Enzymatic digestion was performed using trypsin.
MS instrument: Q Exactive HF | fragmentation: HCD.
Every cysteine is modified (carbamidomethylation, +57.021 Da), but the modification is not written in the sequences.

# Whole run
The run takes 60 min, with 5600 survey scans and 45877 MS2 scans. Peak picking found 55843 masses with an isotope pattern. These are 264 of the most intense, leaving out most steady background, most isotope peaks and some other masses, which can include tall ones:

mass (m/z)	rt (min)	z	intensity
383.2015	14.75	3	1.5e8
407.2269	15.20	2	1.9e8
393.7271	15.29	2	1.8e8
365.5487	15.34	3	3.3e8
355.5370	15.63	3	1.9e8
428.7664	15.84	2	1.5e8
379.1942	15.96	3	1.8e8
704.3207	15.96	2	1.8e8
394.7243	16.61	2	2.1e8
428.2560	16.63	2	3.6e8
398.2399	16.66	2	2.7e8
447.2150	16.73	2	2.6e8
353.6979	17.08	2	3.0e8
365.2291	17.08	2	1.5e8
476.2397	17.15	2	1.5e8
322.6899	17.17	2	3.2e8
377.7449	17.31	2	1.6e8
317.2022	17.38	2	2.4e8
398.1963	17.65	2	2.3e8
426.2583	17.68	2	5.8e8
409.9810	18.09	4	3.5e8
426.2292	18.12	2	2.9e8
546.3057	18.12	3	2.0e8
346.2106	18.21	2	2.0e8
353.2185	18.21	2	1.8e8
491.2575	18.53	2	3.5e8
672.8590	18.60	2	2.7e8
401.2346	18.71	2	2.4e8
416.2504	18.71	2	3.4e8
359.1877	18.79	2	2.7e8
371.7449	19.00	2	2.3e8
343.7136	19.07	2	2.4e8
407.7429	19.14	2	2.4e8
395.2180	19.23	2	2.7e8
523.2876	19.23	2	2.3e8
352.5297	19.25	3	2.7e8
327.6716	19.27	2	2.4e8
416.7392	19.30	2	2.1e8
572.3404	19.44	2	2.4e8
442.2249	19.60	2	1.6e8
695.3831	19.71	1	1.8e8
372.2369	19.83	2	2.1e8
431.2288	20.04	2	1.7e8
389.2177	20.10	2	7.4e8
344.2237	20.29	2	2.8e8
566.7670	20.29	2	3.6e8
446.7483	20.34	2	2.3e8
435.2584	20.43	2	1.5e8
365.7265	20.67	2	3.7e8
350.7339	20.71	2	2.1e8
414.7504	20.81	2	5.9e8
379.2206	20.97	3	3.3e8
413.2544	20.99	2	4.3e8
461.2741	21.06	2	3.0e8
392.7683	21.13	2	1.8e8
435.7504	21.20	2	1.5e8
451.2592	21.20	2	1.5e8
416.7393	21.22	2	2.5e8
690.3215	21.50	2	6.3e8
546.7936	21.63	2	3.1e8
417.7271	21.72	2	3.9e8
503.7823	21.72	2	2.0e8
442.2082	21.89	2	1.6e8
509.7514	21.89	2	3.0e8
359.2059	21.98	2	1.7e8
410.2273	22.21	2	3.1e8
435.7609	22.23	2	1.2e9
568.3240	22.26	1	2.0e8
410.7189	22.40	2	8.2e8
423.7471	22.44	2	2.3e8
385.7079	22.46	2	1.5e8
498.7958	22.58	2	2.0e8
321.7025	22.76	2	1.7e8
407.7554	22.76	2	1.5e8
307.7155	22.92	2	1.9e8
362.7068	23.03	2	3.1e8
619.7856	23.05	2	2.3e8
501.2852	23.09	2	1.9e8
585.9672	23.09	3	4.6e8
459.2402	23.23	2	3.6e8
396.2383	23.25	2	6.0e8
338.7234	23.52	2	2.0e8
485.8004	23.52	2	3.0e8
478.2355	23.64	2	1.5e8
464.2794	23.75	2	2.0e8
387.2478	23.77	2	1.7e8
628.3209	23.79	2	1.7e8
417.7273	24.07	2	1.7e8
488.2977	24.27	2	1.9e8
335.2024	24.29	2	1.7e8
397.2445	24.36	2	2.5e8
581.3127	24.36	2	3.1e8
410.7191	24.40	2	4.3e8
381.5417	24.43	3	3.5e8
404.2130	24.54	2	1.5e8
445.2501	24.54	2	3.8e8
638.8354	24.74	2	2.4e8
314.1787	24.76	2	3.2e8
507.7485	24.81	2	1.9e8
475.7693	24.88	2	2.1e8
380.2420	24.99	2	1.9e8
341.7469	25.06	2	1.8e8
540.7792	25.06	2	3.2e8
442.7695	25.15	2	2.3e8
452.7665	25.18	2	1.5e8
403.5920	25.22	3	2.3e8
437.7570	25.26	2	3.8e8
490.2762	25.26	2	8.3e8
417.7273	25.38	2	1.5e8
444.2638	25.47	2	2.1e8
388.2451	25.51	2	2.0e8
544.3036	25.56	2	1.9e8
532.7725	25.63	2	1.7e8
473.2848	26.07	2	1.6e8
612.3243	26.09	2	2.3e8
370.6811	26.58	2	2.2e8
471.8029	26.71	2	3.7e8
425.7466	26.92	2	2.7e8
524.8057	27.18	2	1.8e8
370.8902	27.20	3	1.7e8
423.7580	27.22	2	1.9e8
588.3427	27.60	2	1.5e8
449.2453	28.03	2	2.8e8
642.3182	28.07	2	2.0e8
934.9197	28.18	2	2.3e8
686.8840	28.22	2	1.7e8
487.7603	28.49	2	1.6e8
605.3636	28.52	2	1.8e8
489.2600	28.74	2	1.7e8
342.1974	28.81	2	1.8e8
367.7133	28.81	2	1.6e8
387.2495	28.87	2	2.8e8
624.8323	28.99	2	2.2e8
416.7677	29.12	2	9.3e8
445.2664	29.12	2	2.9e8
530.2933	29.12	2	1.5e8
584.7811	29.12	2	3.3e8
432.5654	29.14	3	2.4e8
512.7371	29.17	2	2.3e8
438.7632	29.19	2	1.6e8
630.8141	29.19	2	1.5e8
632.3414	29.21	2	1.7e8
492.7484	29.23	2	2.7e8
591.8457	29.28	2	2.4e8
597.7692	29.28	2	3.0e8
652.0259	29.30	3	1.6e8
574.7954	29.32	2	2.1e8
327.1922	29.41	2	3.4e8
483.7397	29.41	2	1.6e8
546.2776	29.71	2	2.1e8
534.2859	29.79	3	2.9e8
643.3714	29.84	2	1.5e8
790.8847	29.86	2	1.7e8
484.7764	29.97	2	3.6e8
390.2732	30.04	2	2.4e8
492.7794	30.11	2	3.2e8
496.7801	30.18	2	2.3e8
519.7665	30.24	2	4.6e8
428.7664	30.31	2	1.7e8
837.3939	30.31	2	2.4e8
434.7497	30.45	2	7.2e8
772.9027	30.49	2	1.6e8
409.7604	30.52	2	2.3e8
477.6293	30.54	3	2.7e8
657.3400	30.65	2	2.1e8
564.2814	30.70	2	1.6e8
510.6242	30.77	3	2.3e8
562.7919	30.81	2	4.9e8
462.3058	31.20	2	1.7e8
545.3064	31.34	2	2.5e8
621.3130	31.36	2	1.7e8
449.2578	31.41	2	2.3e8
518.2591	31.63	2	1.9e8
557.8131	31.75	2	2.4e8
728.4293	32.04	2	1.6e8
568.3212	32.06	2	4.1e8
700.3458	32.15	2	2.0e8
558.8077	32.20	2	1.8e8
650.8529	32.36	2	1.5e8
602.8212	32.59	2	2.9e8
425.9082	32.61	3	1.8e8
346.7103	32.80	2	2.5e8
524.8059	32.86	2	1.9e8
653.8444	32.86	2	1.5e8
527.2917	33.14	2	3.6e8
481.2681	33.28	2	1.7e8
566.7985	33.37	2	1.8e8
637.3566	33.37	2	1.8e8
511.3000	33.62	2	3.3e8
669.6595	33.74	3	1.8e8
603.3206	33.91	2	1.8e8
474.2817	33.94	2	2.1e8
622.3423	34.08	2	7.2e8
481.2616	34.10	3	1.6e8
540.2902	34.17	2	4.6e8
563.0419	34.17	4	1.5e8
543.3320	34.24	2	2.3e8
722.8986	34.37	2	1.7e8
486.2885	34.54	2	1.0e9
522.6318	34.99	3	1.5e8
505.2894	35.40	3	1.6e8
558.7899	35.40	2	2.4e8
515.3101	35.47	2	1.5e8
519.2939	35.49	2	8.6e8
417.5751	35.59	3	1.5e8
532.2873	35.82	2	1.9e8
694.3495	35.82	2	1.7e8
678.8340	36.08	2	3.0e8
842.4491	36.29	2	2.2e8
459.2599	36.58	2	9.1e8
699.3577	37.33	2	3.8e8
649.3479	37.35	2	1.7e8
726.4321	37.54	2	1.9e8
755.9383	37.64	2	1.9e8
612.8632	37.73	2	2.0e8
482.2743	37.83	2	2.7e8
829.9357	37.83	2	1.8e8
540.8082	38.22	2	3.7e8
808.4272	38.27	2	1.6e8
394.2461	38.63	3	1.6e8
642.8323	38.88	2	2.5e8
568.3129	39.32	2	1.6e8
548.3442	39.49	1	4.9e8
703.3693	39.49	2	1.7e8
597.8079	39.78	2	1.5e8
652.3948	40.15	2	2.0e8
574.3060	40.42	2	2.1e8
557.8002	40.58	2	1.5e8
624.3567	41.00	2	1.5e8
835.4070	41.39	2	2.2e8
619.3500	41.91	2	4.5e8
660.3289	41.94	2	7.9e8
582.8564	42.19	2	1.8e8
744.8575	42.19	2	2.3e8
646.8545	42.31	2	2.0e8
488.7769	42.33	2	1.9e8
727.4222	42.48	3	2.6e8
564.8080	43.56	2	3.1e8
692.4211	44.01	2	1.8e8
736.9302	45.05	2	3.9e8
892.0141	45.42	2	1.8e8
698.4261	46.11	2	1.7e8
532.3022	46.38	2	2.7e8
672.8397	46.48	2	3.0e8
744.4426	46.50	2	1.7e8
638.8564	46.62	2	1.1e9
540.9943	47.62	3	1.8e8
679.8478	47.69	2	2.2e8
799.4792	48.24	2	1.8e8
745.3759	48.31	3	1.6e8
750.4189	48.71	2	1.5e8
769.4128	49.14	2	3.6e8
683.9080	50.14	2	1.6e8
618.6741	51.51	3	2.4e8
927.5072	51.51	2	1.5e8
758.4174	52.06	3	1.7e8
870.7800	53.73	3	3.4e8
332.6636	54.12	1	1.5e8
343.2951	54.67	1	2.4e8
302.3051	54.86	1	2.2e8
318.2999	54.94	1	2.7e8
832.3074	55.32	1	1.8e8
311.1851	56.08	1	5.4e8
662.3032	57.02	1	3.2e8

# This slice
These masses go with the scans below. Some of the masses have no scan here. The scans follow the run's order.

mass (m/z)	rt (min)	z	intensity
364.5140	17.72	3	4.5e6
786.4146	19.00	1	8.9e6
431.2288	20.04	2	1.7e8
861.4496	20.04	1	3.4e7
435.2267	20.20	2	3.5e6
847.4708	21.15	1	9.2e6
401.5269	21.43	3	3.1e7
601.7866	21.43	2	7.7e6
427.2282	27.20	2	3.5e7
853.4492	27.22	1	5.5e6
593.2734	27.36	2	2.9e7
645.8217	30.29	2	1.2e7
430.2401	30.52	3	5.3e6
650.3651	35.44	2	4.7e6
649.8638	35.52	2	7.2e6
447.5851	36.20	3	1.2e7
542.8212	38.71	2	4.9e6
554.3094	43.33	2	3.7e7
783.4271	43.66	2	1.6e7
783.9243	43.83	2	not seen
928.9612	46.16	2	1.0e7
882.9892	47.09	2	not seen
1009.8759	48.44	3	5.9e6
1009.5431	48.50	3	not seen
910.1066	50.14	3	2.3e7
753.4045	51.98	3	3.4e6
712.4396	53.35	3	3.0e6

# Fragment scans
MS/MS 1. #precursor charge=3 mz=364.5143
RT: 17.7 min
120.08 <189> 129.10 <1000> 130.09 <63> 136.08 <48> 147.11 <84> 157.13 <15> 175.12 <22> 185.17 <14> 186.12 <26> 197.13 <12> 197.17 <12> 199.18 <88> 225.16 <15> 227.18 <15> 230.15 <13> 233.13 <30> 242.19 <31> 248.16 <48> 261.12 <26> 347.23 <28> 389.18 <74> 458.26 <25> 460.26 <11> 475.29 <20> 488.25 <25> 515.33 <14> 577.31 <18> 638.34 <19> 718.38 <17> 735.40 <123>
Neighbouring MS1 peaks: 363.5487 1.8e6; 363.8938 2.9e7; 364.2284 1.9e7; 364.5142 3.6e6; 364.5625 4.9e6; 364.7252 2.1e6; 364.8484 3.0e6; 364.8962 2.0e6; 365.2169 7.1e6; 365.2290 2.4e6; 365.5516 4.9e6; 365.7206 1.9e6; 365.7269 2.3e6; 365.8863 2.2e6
Top hit: unidentified

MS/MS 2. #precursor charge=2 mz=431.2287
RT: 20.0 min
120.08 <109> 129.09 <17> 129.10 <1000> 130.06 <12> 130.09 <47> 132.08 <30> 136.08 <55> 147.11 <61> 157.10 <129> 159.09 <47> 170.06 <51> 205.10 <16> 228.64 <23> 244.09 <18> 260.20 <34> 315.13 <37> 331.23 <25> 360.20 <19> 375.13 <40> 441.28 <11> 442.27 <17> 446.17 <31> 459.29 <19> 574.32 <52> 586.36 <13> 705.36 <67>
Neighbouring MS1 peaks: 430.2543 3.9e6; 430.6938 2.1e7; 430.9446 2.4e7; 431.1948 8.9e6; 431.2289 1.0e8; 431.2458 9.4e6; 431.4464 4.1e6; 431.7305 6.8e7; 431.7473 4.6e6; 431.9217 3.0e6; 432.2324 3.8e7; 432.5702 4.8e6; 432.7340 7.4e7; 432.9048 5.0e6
Top hit: GVMDQALK [99%]
Ions assigned: a(2) 129.10, y(1)-NH3 130.09, y(1) 147.11, b(2) 157.10, int DQ 244.09, y(2) 260.20, int DQA 315.13, y(3) 331.23, int MDQ 375.13, y(4)-H2O 441.28, y(4)-NH3 442.27, int MDQA 446.17, y(4) 459.29, y(5) 574.32, y(6) 705.36

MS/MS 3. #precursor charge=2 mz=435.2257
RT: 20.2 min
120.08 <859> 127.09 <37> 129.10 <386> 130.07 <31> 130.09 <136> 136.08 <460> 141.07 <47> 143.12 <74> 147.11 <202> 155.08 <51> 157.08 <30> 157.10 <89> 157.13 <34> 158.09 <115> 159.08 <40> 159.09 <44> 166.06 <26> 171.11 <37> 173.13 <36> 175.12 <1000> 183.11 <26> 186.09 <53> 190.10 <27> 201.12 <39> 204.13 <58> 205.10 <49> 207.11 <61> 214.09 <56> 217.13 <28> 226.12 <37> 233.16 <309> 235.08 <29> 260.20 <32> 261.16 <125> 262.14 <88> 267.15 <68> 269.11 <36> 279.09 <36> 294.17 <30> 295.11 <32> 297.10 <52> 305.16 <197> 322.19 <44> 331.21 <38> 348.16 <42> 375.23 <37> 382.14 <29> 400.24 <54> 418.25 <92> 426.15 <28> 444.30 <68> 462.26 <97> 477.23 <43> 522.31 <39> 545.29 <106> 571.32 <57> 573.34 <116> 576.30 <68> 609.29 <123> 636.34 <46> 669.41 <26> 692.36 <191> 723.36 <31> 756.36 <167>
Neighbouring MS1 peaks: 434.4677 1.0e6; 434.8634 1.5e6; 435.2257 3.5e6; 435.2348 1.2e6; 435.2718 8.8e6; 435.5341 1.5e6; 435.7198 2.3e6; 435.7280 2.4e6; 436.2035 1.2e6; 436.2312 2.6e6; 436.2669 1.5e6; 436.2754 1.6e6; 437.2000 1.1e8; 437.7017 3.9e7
Top hit: IFM(+15.99)SLDK [99%]
Ions assigned: F immonium 120.08, y(1)-H2O 129.10, y(1)-NH3 130.09, y(1) 147.11, a(2) 233.16, b(2) 261.16, y(2) 262.14, y(3) 375.23, int FM(+15.99)S 382.14, y(4) 462.26, y(5)-CH4SO 545.29, y(5) 609.29, y(6)-CH4SO 692.36, y(6) 756.36

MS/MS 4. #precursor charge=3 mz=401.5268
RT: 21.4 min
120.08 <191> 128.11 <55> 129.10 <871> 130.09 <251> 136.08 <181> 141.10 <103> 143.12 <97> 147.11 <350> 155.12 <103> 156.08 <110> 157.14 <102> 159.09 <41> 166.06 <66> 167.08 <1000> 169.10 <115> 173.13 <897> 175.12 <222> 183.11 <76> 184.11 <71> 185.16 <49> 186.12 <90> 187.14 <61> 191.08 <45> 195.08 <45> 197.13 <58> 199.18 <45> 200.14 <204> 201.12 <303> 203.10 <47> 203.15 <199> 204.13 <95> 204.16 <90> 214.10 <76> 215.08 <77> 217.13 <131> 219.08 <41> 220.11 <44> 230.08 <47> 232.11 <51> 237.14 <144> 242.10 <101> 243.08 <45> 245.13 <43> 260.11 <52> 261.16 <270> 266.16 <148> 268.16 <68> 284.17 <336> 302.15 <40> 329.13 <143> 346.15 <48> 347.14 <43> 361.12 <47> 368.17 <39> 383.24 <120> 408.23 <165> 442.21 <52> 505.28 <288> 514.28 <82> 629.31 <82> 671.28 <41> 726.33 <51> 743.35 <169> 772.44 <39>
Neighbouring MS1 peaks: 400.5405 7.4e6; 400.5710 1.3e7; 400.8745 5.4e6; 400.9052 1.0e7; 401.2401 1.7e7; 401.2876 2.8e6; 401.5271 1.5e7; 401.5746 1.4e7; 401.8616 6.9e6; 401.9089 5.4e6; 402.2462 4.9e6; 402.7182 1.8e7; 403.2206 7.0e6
Top hit: QMSINDMVHK [99%]
Ions assigned: y(1)-H2O 129.10, y(1)-NH3 130.09, y(1) 147.11, a(2) 232.11, b(2)-H2O 242.10, b(2)-NH3 243.08, b(2) 260.11, y(2)-H2O 266.16, y(2) 284.17, b(3)-H2O 329.13, b(3) 347.14, int NDM 361.12, int MVH 368.17, y(3) 383.24, b(4)-H2O 442.21, y(4) 514.28, y(5) 629.31, b(6)-H2O 671.28, y(6)-NH3 726.33, y(6) 743.35

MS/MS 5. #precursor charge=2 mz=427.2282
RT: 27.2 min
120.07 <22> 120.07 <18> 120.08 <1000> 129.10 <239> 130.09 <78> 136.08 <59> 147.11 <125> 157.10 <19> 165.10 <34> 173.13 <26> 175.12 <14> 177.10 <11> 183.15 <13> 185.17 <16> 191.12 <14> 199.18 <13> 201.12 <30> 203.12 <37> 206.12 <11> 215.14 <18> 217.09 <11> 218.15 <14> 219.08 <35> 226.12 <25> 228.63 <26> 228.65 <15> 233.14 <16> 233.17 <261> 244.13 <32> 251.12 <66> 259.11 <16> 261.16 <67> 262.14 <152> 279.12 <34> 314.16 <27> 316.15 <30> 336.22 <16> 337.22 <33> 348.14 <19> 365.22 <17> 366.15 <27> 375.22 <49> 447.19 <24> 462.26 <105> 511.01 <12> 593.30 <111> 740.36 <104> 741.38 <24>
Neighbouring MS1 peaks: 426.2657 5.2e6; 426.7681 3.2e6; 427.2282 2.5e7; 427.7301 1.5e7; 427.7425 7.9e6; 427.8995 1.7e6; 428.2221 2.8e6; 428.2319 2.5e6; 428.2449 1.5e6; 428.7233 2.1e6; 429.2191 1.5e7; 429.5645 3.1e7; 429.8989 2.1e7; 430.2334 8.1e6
Against scan 3, this peptide measures about 16.00 Da lighter. Recurring here: scan 3's b(2), y(1), y(2), y(3) and y(4). Moved by the same mass: that scan's y(5) to 593.30, y(6) to 740.36.
Top hit: IFMSLDK [99%]
Ions assigned: F immonium 120.08, y(1)-H2O 129.10, y(1)-NH3 130.09, y(1) 147.11, int SL-CO 173.13, int SL 201.12, int MS 219.08, a(2) 233.17, y(2)-H2O 244.13, int FM-CO 251.12, b(2) 261.16, y(2) 262.14, int FM 279.12, int SLD 316.15, int FMS-H2O 348.14, int FMS 366.15, y(3) 375.22, int MSLD 447.19, y(4) 462.26, y(5) 593.30, y(6) 740.36

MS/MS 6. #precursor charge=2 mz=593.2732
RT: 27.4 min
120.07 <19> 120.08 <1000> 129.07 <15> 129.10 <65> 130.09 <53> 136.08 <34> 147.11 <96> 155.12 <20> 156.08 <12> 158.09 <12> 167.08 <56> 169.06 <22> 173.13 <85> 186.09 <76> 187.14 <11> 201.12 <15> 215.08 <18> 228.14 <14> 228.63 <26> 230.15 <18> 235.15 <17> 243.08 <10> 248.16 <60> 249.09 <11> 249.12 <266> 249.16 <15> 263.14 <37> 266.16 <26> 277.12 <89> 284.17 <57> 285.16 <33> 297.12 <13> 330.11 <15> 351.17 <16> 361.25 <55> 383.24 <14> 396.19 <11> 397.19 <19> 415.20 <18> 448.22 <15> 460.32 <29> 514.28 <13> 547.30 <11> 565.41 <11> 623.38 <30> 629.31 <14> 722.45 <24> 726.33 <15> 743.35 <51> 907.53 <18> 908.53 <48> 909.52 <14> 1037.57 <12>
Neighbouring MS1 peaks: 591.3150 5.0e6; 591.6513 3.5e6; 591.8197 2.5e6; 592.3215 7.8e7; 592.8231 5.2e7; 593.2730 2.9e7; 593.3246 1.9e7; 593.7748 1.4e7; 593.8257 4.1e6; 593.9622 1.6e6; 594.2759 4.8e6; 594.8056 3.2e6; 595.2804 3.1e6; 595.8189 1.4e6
Against scan 4, this peptide measures about 17.03 Da lighter. Recurring here: scan 4's y(1), y(2), y(3), y(4), y(5) and y(6). Shifted by that mass: that scan's b(2) to 243.08, b(3) to 330.11.
Top hit: (-17.03)-QMSINDMVHK [90%]
Ions assigned: y(1)-H2O 129.10, y(1)-NH3 130.09, y(1) 147.11, a(2) 215.08, b(2) 243.08, y(2)-H2O 266.16, y(2) 284.17, b(3) 330.11, y(3) 383.24, y(4) 514.28, y(5) 629.31, y(6)-NH3 726.33, y(6) 743.35

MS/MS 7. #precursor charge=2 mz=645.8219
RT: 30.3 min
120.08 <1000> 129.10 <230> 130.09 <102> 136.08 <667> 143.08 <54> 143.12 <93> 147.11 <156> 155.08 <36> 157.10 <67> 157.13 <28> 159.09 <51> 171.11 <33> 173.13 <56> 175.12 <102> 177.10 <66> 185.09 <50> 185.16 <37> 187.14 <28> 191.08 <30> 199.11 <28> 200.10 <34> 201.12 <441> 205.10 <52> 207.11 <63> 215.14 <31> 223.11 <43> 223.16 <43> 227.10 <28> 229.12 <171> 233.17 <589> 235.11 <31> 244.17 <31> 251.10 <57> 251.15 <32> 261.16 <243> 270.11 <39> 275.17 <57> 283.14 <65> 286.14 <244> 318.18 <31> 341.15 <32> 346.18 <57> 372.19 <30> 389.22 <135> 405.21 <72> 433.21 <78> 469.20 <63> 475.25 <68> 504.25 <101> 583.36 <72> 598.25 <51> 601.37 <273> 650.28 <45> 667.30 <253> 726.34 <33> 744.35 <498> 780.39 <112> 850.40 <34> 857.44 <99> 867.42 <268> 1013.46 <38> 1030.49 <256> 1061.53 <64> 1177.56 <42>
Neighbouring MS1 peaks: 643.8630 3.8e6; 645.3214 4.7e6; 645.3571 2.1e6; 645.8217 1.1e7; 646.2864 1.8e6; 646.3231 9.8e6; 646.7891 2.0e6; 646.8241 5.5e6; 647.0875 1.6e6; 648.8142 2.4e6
Top hit: DIGFLPGDAQEK picked at isotope +1 [99%]
Ions assigned: F immonium 120.08, y(1)-H2O 129.10, y(1)-NH3 130.09, y(1) 147.11, a(2) 201.12, b(2) 229.12, int PGD 270.11, b(3) 286.14, int IGF 318.18, int PGDA 341.15, a(4) 405.21, b(4) 433.21, int PGDAQ 469.20, y(4) 475.25, int PGDAQE 598.25, y(7)-H2O 726.34, y(7) 744.35, y(8) 857.44, y(10) 1061.53

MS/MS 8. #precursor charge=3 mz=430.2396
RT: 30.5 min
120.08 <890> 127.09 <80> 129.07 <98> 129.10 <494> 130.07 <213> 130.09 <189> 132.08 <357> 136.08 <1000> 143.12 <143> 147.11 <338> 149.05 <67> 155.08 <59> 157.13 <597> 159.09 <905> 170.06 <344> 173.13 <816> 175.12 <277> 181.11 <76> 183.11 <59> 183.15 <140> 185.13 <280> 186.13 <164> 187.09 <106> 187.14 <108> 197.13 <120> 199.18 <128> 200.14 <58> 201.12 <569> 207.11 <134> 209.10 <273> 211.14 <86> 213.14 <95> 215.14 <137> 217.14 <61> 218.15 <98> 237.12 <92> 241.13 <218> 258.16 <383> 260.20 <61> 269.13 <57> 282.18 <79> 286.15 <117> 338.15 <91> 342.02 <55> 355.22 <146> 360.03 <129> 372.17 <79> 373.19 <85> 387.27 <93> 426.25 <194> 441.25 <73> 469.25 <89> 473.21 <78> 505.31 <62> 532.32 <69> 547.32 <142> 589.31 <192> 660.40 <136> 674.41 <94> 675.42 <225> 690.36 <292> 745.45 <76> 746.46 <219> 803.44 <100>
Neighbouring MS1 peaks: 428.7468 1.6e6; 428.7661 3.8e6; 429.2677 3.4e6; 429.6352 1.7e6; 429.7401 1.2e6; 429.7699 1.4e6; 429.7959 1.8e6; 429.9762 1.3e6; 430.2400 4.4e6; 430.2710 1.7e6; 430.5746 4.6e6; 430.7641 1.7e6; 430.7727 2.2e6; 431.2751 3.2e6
Top hit: WVSLITYAHAK [99%]
Ions assigned: y(1)-H2O 129.10, y(1)-NH3 130.09, Y immonium 136.08, y(1) 147.11, W immonium 159.09, y(2)-H2O 200.14, y(2)-NH3 201.12, y(2) 218.15, a(2) 258.16, b(2) 286.15, int YAH 372.17, b(3) 373.19, y(4) 426.25, int TYAH 473.21, y(5) 589.31, y(6) 690.36, y(7) 803.44

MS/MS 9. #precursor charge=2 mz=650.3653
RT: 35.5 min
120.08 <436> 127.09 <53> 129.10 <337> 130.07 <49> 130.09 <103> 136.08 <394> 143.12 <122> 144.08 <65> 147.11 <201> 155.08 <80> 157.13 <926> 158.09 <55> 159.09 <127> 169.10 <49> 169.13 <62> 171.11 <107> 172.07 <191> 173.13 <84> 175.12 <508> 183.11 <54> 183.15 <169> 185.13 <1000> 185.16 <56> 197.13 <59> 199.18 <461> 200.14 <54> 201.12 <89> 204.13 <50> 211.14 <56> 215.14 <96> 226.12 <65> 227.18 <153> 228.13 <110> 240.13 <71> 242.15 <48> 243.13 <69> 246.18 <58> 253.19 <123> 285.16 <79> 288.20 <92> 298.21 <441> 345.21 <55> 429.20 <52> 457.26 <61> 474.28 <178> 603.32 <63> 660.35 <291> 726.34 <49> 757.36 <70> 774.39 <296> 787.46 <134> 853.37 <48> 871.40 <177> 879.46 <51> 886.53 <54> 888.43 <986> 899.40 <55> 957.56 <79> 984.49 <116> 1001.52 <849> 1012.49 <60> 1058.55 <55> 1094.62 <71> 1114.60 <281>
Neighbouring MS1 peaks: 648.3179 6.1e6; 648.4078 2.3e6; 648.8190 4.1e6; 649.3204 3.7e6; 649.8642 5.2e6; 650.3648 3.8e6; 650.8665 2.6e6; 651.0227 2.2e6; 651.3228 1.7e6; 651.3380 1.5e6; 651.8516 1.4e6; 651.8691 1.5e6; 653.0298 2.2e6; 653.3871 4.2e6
Top hit: ALIINNGEWLR picked at isotope +1 [99%]
Ions assigned: int NG-CO 144.08, a(2) 157.13, y(1)-NH3 158.09, W immonium 159.09, int NG 172.07, y(1) 175.12, b(2) 185.13, int LI-CO 199.18, int IN-CO 200.14, int LI 227.18, int IN 228.13, y(2) 288.20, b(3) 298.21, y(3)-NH3 457.26, y(3) 474.28, y(4) 603.32, y(5) 660.35, y(6)-NH3 757.36, y(6) 774.39, y(7)-NH3 871.40, y(7) 888.43, y(8)-NH3 984.49, y(8) 1001.52, y(9) 1114.60

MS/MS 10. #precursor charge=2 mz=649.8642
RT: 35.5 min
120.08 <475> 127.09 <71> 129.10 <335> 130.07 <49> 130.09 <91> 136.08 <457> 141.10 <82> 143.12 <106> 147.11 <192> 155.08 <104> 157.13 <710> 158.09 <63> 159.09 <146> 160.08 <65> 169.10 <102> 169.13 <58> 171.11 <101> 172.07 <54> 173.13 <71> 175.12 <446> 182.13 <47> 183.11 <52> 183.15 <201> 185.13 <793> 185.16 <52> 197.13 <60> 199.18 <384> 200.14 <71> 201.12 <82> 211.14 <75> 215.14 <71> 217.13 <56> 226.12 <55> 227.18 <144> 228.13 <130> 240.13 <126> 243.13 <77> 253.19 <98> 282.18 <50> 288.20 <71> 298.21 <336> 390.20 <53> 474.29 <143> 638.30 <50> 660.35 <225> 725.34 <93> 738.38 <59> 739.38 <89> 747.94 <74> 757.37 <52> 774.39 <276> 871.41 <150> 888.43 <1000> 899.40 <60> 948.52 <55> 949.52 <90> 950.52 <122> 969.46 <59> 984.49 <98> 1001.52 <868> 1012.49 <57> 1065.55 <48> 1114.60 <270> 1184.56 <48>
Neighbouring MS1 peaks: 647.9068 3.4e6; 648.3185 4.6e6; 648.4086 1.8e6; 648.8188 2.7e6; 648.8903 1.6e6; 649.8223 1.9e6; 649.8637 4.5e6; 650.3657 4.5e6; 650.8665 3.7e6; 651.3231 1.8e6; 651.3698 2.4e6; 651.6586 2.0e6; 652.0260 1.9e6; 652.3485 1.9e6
Top hit: ALIINNGEWLR [99%]
Ions assigned: a(2) 157.13, y(1)-NH3 158.09, W immonium 159.09, int NG 172.07, y(1) 175.12, b(2) 185.13, int LI-CO 199.18, int IN-CO 200.14, int LI 227.18, int IN 228.13, y(2) 288.20, b(3) 298.21, y(3) 474.29, y(5) 660.35, y(6)-NH3 757.37, y(6) 774.39, y(7)-NH3 871.41, y(7) 888.43, y(8)-NH3 984.49, y(8) 1001.52, y(9) 1114.60

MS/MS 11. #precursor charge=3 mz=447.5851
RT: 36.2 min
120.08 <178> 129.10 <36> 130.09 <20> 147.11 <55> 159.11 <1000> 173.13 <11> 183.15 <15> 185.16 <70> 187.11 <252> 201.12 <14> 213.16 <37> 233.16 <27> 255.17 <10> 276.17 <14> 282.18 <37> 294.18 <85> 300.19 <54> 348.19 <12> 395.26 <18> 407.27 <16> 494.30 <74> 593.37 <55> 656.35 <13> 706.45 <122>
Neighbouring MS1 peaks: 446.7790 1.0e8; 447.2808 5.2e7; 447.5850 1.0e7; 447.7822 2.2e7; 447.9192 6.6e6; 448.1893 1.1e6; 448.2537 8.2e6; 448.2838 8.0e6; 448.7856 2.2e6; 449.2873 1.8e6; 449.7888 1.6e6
Top hit: FLDVPLVLCHK [60%]
Ions assigned: F immonium 120.08, y(1)-H2O 129.10, y(1)-NH3 130.09, y(1) 147.11, a(2) 233.16, a(3) 348.19, y(5) 656.35

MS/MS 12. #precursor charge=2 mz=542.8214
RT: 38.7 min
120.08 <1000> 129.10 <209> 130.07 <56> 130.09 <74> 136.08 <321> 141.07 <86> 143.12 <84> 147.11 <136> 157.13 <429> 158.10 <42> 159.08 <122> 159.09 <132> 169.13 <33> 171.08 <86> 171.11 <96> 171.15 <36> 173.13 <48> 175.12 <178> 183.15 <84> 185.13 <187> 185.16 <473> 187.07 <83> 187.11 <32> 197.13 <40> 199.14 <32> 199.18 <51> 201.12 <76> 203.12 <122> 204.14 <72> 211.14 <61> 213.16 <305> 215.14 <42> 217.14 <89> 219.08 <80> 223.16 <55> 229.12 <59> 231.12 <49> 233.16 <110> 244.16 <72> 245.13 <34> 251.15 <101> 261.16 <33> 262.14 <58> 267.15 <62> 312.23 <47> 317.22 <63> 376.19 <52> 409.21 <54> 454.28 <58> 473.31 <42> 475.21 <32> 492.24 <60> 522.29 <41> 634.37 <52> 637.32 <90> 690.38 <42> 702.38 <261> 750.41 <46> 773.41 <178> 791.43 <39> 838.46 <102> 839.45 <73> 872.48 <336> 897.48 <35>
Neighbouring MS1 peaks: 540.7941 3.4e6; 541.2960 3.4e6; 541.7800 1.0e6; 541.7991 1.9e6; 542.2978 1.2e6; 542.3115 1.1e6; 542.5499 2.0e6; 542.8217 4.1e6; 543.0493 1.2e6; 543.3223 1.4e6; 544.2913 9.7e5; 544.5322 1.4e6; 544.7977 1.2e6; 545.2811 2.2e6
Top hit: no confident match

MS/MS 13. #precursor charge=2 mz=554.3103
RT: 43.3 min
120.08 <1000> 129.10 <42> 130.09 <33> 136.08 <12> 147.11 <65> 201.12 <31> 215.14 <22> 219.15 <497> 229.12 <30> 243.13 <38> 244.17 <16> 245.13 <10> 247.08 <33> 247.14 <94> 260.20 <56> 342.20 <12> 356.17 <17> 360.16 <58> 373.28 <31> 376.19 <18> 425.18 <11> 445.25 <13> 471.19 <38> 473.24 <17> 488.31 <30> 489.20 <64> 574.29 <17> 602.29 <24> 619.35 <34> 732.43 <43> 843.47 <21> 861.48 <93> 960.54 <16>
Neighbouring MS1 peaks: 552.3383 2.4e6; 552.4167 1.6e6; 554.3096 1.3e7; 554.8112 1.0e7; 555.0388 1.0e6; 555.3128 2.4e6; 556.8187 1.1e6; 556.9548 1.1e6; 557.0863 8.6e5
Top hit: FVELMDILK [99%]
Ions assigned: F immonium 120.08, y(1)-H2O 129.10, y(1)-NH3 130.09, y(1) 147.11, int VE-CO 201.12, int EL-CO 215.14, a(2) 219.15, int VE 229.12, int EL 243.13, int LM 245.13, int MD 247.08, b(2) 247.14, y(2) 260.20, int VEL 342.20, int LMD 360.16, y(3) 373.28, b(3) 376.19, int VELM 473.24, y(4) 488.31, int ELMD 489.20, y(5) 619.35, y(6) 732.43, y(7)-H2O 843.47, y(7) 861.48, y(8) 960.54

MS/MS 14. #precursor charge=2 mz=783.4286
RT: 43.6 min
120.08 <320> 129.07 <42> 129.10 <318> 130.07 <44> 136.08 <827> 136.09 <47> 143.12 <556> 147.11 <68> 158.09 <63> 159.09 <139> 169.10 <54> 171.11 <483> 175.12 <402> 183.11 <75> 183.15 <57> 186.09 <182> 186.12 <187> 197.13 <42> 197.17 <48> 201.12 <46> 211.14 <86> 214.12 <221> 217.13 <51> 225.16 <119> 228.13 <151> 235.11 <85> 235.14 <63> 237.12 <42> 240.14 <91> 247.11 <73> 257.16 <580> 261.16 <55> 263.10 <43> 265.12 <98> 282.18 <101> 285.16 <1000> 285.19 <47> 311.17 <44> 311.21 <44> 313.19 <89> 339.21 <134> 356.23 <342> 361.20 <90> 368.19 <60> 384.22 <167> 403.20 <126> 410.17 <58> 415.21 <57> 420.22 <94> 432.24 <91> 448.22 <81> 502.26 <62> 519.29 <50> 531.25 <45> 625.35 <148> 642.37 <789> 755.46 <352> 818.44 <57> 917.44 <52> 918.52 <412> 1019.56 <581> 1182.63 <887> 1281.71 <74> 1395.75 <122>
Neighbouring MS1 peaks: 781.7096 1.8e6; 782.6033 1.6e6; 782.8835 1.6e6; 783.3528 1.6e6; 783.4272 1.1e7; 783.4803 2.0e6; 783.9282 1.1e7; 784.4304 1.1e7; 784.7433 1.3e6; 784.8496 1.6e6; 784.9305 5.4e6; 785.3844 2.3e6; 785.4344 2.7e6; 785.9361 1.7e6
Top hit: VAGGVYTYLPLAWR [99%]
Ions assigned: int AG 129.07, Y immonium 136.08, a(2) 143.12, y(1)-NH3 158.09, W immonium 159.09, b(2) 171.11, y(1) 175.12, int LP-CO 183.15, int AGG 186.09, int LP 211.14, int GGV 214.12, b(3) 228.13, int YT-CO 237.12, int YT-H2O 247.11, a(4) 257.16, int YT 265.12, int PLA 282.18, b(4) 285.16, a(5) 356.23, y(2) 361.20, b(5) 384.22, y(3)-NH3 415.21, y(3) 432.24, y(5)-NH3 625.35, y(5) 642.37, y(6) 755.46, y(7) 918.52, y(8) 1019.56, y(9) 1182.63, y(10) 1281.71, y(12) 1395.75

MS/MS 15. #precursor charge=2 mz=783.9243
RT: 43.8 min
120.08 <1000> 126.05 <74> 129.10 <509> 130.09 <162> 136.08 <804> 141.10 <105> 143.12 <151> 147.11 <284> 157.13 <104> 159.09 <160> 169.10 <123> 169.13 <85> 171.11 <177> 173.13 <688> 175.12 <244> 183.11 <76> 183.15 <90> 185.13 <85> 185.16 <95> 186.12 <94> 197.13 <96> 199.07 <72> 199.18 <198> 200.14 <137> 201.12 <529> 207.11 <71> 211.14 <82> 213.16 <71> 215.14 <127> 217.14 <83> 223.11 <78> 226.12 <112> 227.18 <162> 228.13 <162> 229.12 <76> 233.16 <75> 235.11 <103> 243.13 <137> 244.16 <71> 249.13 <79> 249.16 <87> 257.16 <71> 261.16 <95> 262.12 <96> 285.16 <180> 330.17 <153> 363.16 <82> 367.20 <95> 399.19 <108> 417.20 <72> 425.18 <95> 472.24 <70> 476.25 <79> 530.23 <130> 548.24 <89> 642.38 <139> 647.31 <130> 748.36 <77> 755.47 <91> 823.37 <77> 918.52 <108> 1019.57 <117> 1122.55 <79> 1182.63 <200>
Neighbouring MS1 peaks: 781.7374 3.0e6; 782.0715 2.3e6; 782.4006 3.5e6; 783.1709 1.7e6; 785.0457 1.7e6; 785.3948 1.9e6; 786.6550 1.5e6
Top hit: VAGGVYTYLPLAWR picked at isotope +1 [90%]
Ions assigned: Y immonium 136.08, a(2) 143.12, W immonium 159.09, b(2) 171.11, y(1) 175.12, a(3) 200.14, b(3) 228.13, a(4) 257.16, b(4) 285.16, y(5) 642.38, y(7) 918.52, y(8) 1019.57, y(9) 1182.63

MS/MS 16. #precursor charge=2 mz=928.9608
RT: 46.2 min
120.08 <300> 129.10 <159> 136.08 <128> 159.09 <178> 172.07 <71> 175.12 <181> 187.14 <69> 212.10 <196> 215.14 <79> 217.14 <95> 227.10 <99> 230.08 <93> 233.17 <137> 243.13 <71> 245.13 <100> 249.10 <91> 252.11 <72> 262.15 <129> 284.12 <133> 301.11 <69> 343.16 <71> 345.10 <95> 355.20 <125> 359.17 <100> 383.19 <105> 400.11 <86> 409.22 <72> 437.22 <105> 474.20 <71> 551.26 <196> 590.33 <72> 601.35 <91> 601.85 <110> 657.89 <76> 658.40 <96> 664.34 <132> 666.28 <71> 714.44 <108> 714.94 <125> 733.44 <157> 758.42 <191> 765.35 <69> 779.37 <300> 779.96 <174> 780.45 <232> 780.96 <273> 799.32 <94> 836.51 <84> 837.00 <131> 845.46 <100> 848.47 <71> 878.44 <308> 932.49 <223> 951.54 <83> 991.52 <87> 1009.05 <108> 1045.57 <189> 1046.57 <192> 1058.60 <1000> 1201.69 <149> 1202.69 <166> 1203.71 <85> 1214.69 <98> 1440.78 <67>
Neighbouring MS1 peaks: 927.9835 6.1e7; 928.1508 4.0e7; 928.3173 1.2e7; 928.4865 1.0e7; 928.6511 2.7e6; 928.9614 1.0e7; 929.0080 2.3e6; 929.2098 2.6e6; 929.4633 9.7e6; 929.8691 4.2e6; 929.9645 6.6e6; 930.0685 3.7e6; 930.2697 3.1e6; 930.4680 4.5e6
Top hit: WDDPEGVPIDAIIFGGR [90%]
Ions assigned: F immonium 120.08, W immonium 159.09, y(1) 175.12, int PEG 284.12, int PEGV 383.19, y(7) 733.44, b(7) 799.32, y(8) 848.47, y(10) 1058.60, y(12) 1214.69, y(14) 1440.78

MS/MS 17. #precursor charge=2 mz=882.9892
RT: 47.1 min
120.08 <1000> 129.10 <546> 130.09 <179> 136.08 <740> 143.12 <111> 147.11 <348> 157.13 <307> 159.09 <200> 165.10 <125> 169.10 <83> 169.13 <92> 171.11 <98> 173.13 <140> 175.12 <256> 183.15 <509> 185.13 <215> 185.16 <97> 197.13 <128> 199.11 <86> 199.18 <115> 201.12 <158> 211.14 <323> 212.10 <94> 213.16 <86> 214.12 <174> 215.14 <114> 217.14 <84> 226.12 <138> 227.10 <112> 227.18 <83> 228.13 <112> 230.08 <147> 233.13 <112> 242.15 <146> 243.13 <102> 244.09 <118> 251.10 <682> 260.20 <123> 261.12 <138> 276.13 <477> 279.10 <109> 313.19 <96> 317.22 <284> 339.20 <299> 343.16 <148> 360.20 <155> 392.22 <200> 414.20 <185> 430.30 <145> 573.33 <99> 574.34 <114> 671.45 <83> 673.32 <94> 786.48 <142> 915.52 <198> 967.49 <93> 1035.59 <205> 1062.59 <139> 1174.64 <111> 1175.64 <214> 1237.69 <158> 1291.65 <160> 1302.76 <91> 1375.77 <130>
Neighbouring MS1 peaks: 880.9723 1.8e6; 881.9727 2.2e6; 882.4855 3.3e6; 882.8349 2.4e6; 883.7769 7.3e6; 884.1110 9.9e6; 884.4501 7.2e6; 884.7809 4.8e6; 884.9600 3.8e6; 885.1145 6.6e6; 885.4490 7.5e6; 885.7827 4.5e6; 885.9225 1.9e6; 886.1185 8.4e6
Top hit: unknown
A peptide near this m/z would explain some peaks: DYPLQIGSHSFIDNFEDQLIGLK/3 at m/z 883.78, with y(1) 147.11, y(2) 260.20, b(2) 279.10, y(3) 317.22, y(4) 430.30, y(6) 671.45, y(8) 915.52, y(11) 1291.65

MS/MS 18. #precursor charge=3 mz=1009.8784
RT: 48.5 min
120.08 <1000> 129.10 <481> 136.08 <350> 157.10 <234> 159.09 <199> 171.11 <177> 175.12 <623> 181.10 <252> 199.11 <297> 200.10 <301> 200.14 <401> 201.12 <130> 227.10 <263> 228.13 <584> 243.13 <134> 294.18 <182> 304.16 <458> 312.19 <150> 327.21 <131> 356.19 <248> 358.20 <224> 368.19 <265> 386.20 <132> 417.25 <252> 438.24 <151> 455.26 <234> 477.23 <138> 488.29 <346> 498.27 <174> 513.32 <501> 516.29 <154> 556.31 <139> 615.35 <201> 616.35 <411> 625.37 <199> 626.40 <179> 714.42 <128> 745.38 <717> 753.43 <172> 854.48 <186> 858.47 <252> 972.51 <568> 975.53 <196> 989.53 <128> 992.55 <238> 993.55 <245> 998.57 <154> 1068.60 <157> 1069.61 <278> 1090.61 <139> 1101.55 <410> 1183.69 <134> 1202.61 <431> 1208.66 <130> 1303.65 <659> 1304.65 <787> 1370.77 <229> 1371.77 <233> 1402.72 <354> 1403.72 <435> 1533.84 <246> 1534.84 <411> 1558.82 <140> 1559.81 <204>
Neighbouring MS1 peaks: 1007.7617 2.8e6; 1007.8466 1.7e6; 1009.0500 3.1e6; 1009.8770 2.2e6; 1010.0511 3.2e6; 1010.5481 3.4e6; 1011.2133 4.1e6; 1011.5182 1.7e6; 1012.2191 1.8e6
Top hit: GVAQVGLQTGVPTIFGVVTTENIEQAIER picked at isotope +1 [99%]
Ions assigned: F immonium 120.08, a(2) 129.10, b(2) 157.10, int VA 171.11, y(1) 175.12, int PT-H2O 181.10, int PT 199.11, int AQ 200.10, a(3) 200.14, int VT 201.12, b(3) 228.13, int IE 243.13, int PTI-H2O 294.18, y(2) 304.16, int PTI 312.19, b(4) 356.19, int QTGV 386.20, y(3) 417.25, b(5)-NH3 438.24, b(5) 455.26, y(4) 488.29, int PTIFG 516.29, int PTIFGV 615.35, y(5) 616.35, b(7) 625.37, y(6) 745.38, b(8) 753.43, b(9) 854.48, y(7) 858.47, y(8) 972.51, b(11)-H2O 992.55, b(11)-NH3 993.55, y(9) 1101.55, y(10) 1202.61, b(13) 1208.66, y(11) 1303.65, y(11) iso1 1304.65, y(12) 1402.72, y(12) iso1 1403.72, y(14) 1558.82, y(14) iso1 1559.81

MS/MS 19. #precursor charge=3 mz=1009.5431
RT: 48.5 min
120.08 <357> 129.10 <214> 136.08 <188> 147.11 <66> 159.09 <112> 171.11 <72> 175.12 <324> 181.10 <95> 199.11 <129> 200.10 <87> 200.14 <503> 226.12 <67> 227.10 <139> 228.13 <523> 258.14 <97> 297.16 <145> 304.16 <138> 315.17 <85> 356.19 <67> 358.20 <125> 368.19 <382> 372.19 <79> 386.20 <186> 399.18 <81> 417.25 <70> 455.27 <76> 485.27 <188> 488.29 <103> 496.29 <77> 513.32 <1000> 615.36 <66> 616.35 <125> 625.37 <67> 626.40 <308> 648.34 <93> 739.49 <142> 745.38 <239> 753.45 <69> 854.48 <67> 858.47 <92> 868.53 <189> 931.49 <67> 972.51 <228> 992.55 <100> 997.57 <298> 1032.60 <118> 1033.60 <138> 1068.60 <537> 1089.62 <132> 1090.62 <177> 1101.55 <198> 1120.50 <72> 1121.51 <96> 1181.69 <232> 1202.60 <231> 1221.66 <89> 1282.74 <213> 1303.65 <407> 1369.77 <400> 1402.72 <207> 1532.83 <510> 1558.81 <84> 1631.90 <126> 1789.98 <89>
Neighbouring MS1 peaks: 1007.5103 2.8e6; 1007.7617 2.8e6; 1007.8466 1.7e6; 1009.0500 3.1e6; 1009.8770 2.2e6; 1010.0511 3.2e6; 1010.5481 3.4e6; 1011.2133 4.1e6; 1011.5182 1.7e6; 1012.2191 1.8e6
Top hit: GVAQVGLQTGVPTIFGVVTTENIEQAIER [99%]
Ions assigned: F immonium 120.08, a(2) 129.10, y(1) 175.12, a(3) 200.14, b(3) 228.13, int TGV 258.14, y(2) 304.16, b(4) 356.19, int QTGV 386.20, y(3) 417.25, b(5) 455.27, y(4) 488.29, int PTIFGV 615.36, y(5) 616.35, b(7) 625.37, y(6) 745.38, b(9) 854.48, y(7) 858.47, y(8) 972.51, b(11)-H2O 992.55, b(12)-H2O 1089.62, b(12)-H2O iso1 1090.62, y(9) 1101.55, y(10) 1202.60, y(11) 1303.65, y(12) 1402.72, y(14) 1558.81

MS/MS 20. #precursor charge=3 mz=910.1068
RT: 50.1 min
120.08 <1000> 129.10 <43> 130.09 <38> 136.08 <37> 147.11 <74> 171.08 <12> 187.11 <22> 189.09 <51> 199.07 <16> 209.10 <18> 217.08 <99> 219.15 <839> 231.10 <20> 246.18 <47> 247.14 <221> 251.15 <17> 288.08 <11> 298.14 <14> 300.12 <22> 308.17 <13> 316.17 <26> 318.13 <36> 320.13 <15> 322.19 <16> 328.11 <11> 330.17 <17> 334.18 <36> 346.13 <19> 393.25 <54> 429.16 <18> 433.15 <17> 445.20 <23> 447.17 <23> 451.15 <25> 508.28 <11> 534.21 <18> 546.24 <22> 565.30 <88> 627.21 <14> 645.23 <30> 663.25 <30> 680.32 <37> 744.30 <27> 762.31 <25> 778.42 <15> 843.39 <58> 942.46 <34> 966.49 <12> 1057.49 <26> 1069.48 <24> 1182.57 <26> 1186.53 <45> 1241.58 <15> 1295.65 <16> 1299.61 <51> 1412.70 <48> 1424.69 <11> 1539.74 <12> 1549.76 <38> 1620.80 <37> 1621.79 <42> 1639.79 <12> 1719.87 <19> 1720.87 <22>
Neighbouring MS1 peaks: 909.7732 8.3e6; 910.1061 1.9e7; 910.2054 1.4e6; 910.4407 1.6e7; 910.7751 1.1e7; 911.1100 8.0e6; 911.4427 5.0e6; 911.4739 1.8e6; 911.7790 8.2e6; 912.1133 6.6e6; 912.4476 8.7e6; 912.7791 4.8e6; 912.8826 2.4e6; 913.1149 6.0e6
Top hit: FVSETDTEVVAHLIEDVYDGDFVK picked at isotope +1 [99%]
Ions assigned: F immonium 120.08, y(1)-H2O 129.10, y(1)-NH3 130.09, Y immonium 136.08, y(1) 147.11, int VS 187.11, int SE-CO 189.09, int SE-H2O 199.07, int AH 209.10, int SE 217.08, a(2) 219.15, int ET 231.10, y(2) 246.18, b(2) 247.14, int HL 251.15, int DGD 288.08, int SET-H2O 300.12, int VAH 308.17, b(3)-H2O 316.17, int SET 318.13, int GDF 320.13, int AHL 322.19, int ETD-H2O 328.11, int TEV 330.17, b(3) 334.18, int ETD 346.13, y(3) 393.25, int SETD 433.15, int ETDT 447.17, int YDGD 451.15, y(4) 508.28, y(5) 565.30, y(6) 680.32, y(7) 843.39, y(8) 942.46, y(9) 1057.49, y(10) 1186.53, b(22)²⁺ 1241.58, y(11) 1299.61, y(12) 1412.70, y(13) 1549.76, y(14) 1620.80, y(14) iso1 1621.79, y(15) 1719.87, y(15) iso1 1720.87

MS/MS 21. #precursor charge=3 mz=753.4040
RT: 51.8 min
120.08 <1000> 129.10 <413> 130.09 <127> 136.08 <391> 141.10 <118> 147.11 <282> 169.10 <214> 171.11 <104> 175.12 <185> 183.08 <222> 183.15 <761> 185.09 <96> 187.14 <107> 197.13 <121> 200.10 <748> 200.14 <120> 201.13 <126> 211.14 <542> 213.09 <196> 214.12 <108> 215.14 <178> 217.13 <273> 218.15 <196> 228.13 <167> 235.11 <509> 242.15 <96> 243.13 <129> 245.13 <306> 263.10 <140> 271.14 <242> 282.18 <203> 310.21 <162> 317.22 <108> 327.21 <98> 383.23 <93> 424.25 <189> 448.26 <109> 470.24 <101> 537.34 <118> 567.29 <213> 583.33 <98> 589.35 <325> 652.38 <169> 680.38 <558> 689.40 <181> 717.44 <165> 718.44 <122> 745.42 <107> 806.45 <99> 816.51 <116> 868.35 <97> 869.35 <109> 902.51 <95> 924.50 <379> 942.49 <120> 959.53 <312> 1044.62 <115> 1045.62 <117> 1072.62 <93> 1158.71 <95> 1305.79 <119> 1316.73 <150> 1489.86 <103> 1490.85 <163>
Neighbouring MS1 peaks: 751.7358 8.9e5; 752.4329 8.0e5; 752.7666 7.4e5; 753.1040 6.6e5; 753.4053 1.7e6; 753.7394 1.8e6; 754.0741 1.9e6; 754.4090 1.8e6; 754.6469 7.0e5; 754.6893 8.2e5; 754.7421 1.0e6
Top hit: DFPPGPFALPFLGNVQLMVAK [99%]
Ions assigned: F immonium 120.08, y(1)-H2O 129.10, y(1)-NH3 130.09, y(1) 147.11, y(2)-H2O 200.14, y(2)-NH3 201.13, y(2) 218.15, a(2) 235.11, b(2) 263.10, int GNV 271.14, int ALP 282.18, y(3) 317.22, y(4) 448.26, int PGPFA 470.24, int PPGPFA 567.29, int PGPFAL 583.33, y(6) 689.40, y(8) 902.51, b(9) 942.49, y(9) 959.53, y(10) 1072.62, y(12) 1316.73

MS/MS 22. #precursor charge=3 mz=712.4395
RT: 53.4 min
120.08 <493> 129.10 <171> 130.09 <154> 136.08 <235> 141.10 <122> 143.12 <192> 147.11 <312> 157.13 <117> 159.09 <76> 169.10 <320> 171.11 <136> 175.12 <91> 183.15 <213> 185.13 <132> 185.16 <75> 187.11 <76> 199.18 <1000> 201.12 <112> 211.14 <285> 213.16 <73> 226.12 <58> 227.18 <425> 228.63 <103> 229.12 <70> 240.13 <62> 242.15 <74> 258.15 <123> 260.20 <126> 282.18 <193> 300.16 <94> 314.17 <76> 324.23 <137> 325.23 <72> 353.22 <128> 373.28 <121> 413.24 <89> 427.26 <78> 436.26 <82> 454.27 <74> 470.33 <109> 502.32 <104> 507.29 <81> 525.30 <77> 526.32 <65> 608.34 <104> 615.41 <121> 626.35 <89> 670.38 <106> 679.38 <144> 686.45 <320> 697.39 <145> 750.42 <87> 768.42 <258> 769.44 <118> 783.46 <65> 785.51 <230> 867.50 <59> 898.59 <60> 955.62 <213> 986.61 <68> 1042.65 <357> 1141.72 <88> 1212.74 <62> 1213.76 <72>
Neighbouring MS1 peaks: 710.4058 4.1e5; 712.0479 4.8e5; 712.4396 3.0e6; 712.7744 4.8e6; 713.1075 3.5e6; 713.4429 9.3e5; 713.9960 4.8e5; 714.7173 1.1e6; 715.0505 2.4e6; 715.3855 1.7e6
Top hit: IIPAIATATAAVSGLVALELIK [99%]
Ions assigned: y(1)-H2O 129.10, y(1)-NH3 130.09, y(1) 147.11, a(2) 199.18, b(2) 227.18, int AVS-H2O 240.13, int AAV 242.15, int AVS 258.15, y(2) 260.20, int IPA 282.18, int ALE 314.17, b(3) 324.23, int PAIA 353.22, y(3) 373.28, int VALE 413.24, int ALEL 427.26, y(4) 502.32, int PAIATA 525.30, y(5) 615.41, y(6) 686.45, y(7) 785.51, y(8) 898.59, y(9) 955.62, y(10) 1042.65, y(11) 1141.72

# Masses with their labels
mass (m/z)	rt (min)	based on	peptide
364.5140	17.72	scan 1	unknown
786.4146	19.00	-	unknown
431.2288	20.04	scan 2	GVMDQALK
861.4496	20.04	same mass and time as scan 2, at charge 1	GVMDQALK
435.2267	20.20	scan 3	IFM(+15.99)SLDK
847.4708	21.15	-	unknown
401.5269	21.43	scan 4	QMSINDMVHK
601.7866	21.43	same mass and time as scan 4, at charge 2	QMSINDMVHK
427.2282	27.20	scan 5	IFMSLDK
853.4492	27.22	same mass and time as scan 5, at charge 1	IFMSLDK
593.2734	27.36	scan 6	(-17.03)-QMSINDMVHK
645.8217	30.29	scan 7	DIGFLPGDAQEK picked at isotope +1
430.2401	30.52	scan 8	WVSLITYAHAK
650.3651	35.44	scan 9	ALIINNGEWLR picked at isotope +1
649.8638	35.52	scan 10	ALIINNGEWLR
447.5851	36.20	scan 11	FLDVPLVLCHK (uncertain)
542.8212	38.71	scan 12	unknown
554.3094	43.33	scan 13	FVELMDILK
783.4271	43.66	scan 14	VAGGVYTYLPLAWR
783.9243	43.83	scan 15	VAGGVYTYLPLAWR picked at isotope +1
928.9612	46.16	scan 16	WDDPEGVPIDAIIFGGR
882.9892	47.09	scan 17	unknown
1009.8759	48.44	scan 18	GVAQVGLQTGVPTIFGVVTTENIEQAIER picked at isotope +1
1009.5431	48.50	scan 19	GVAQVGLQTGVPTIFGVVTTENIEQAIER
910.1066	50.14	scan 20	FVSETDTEVVAHLIEDVYDGDFVK picked at isotope +1
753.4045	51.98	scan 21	DFPPGPFALPFLGNVQLMVAK
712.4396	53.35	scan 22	IIPAIATATAAVSGLVALELIK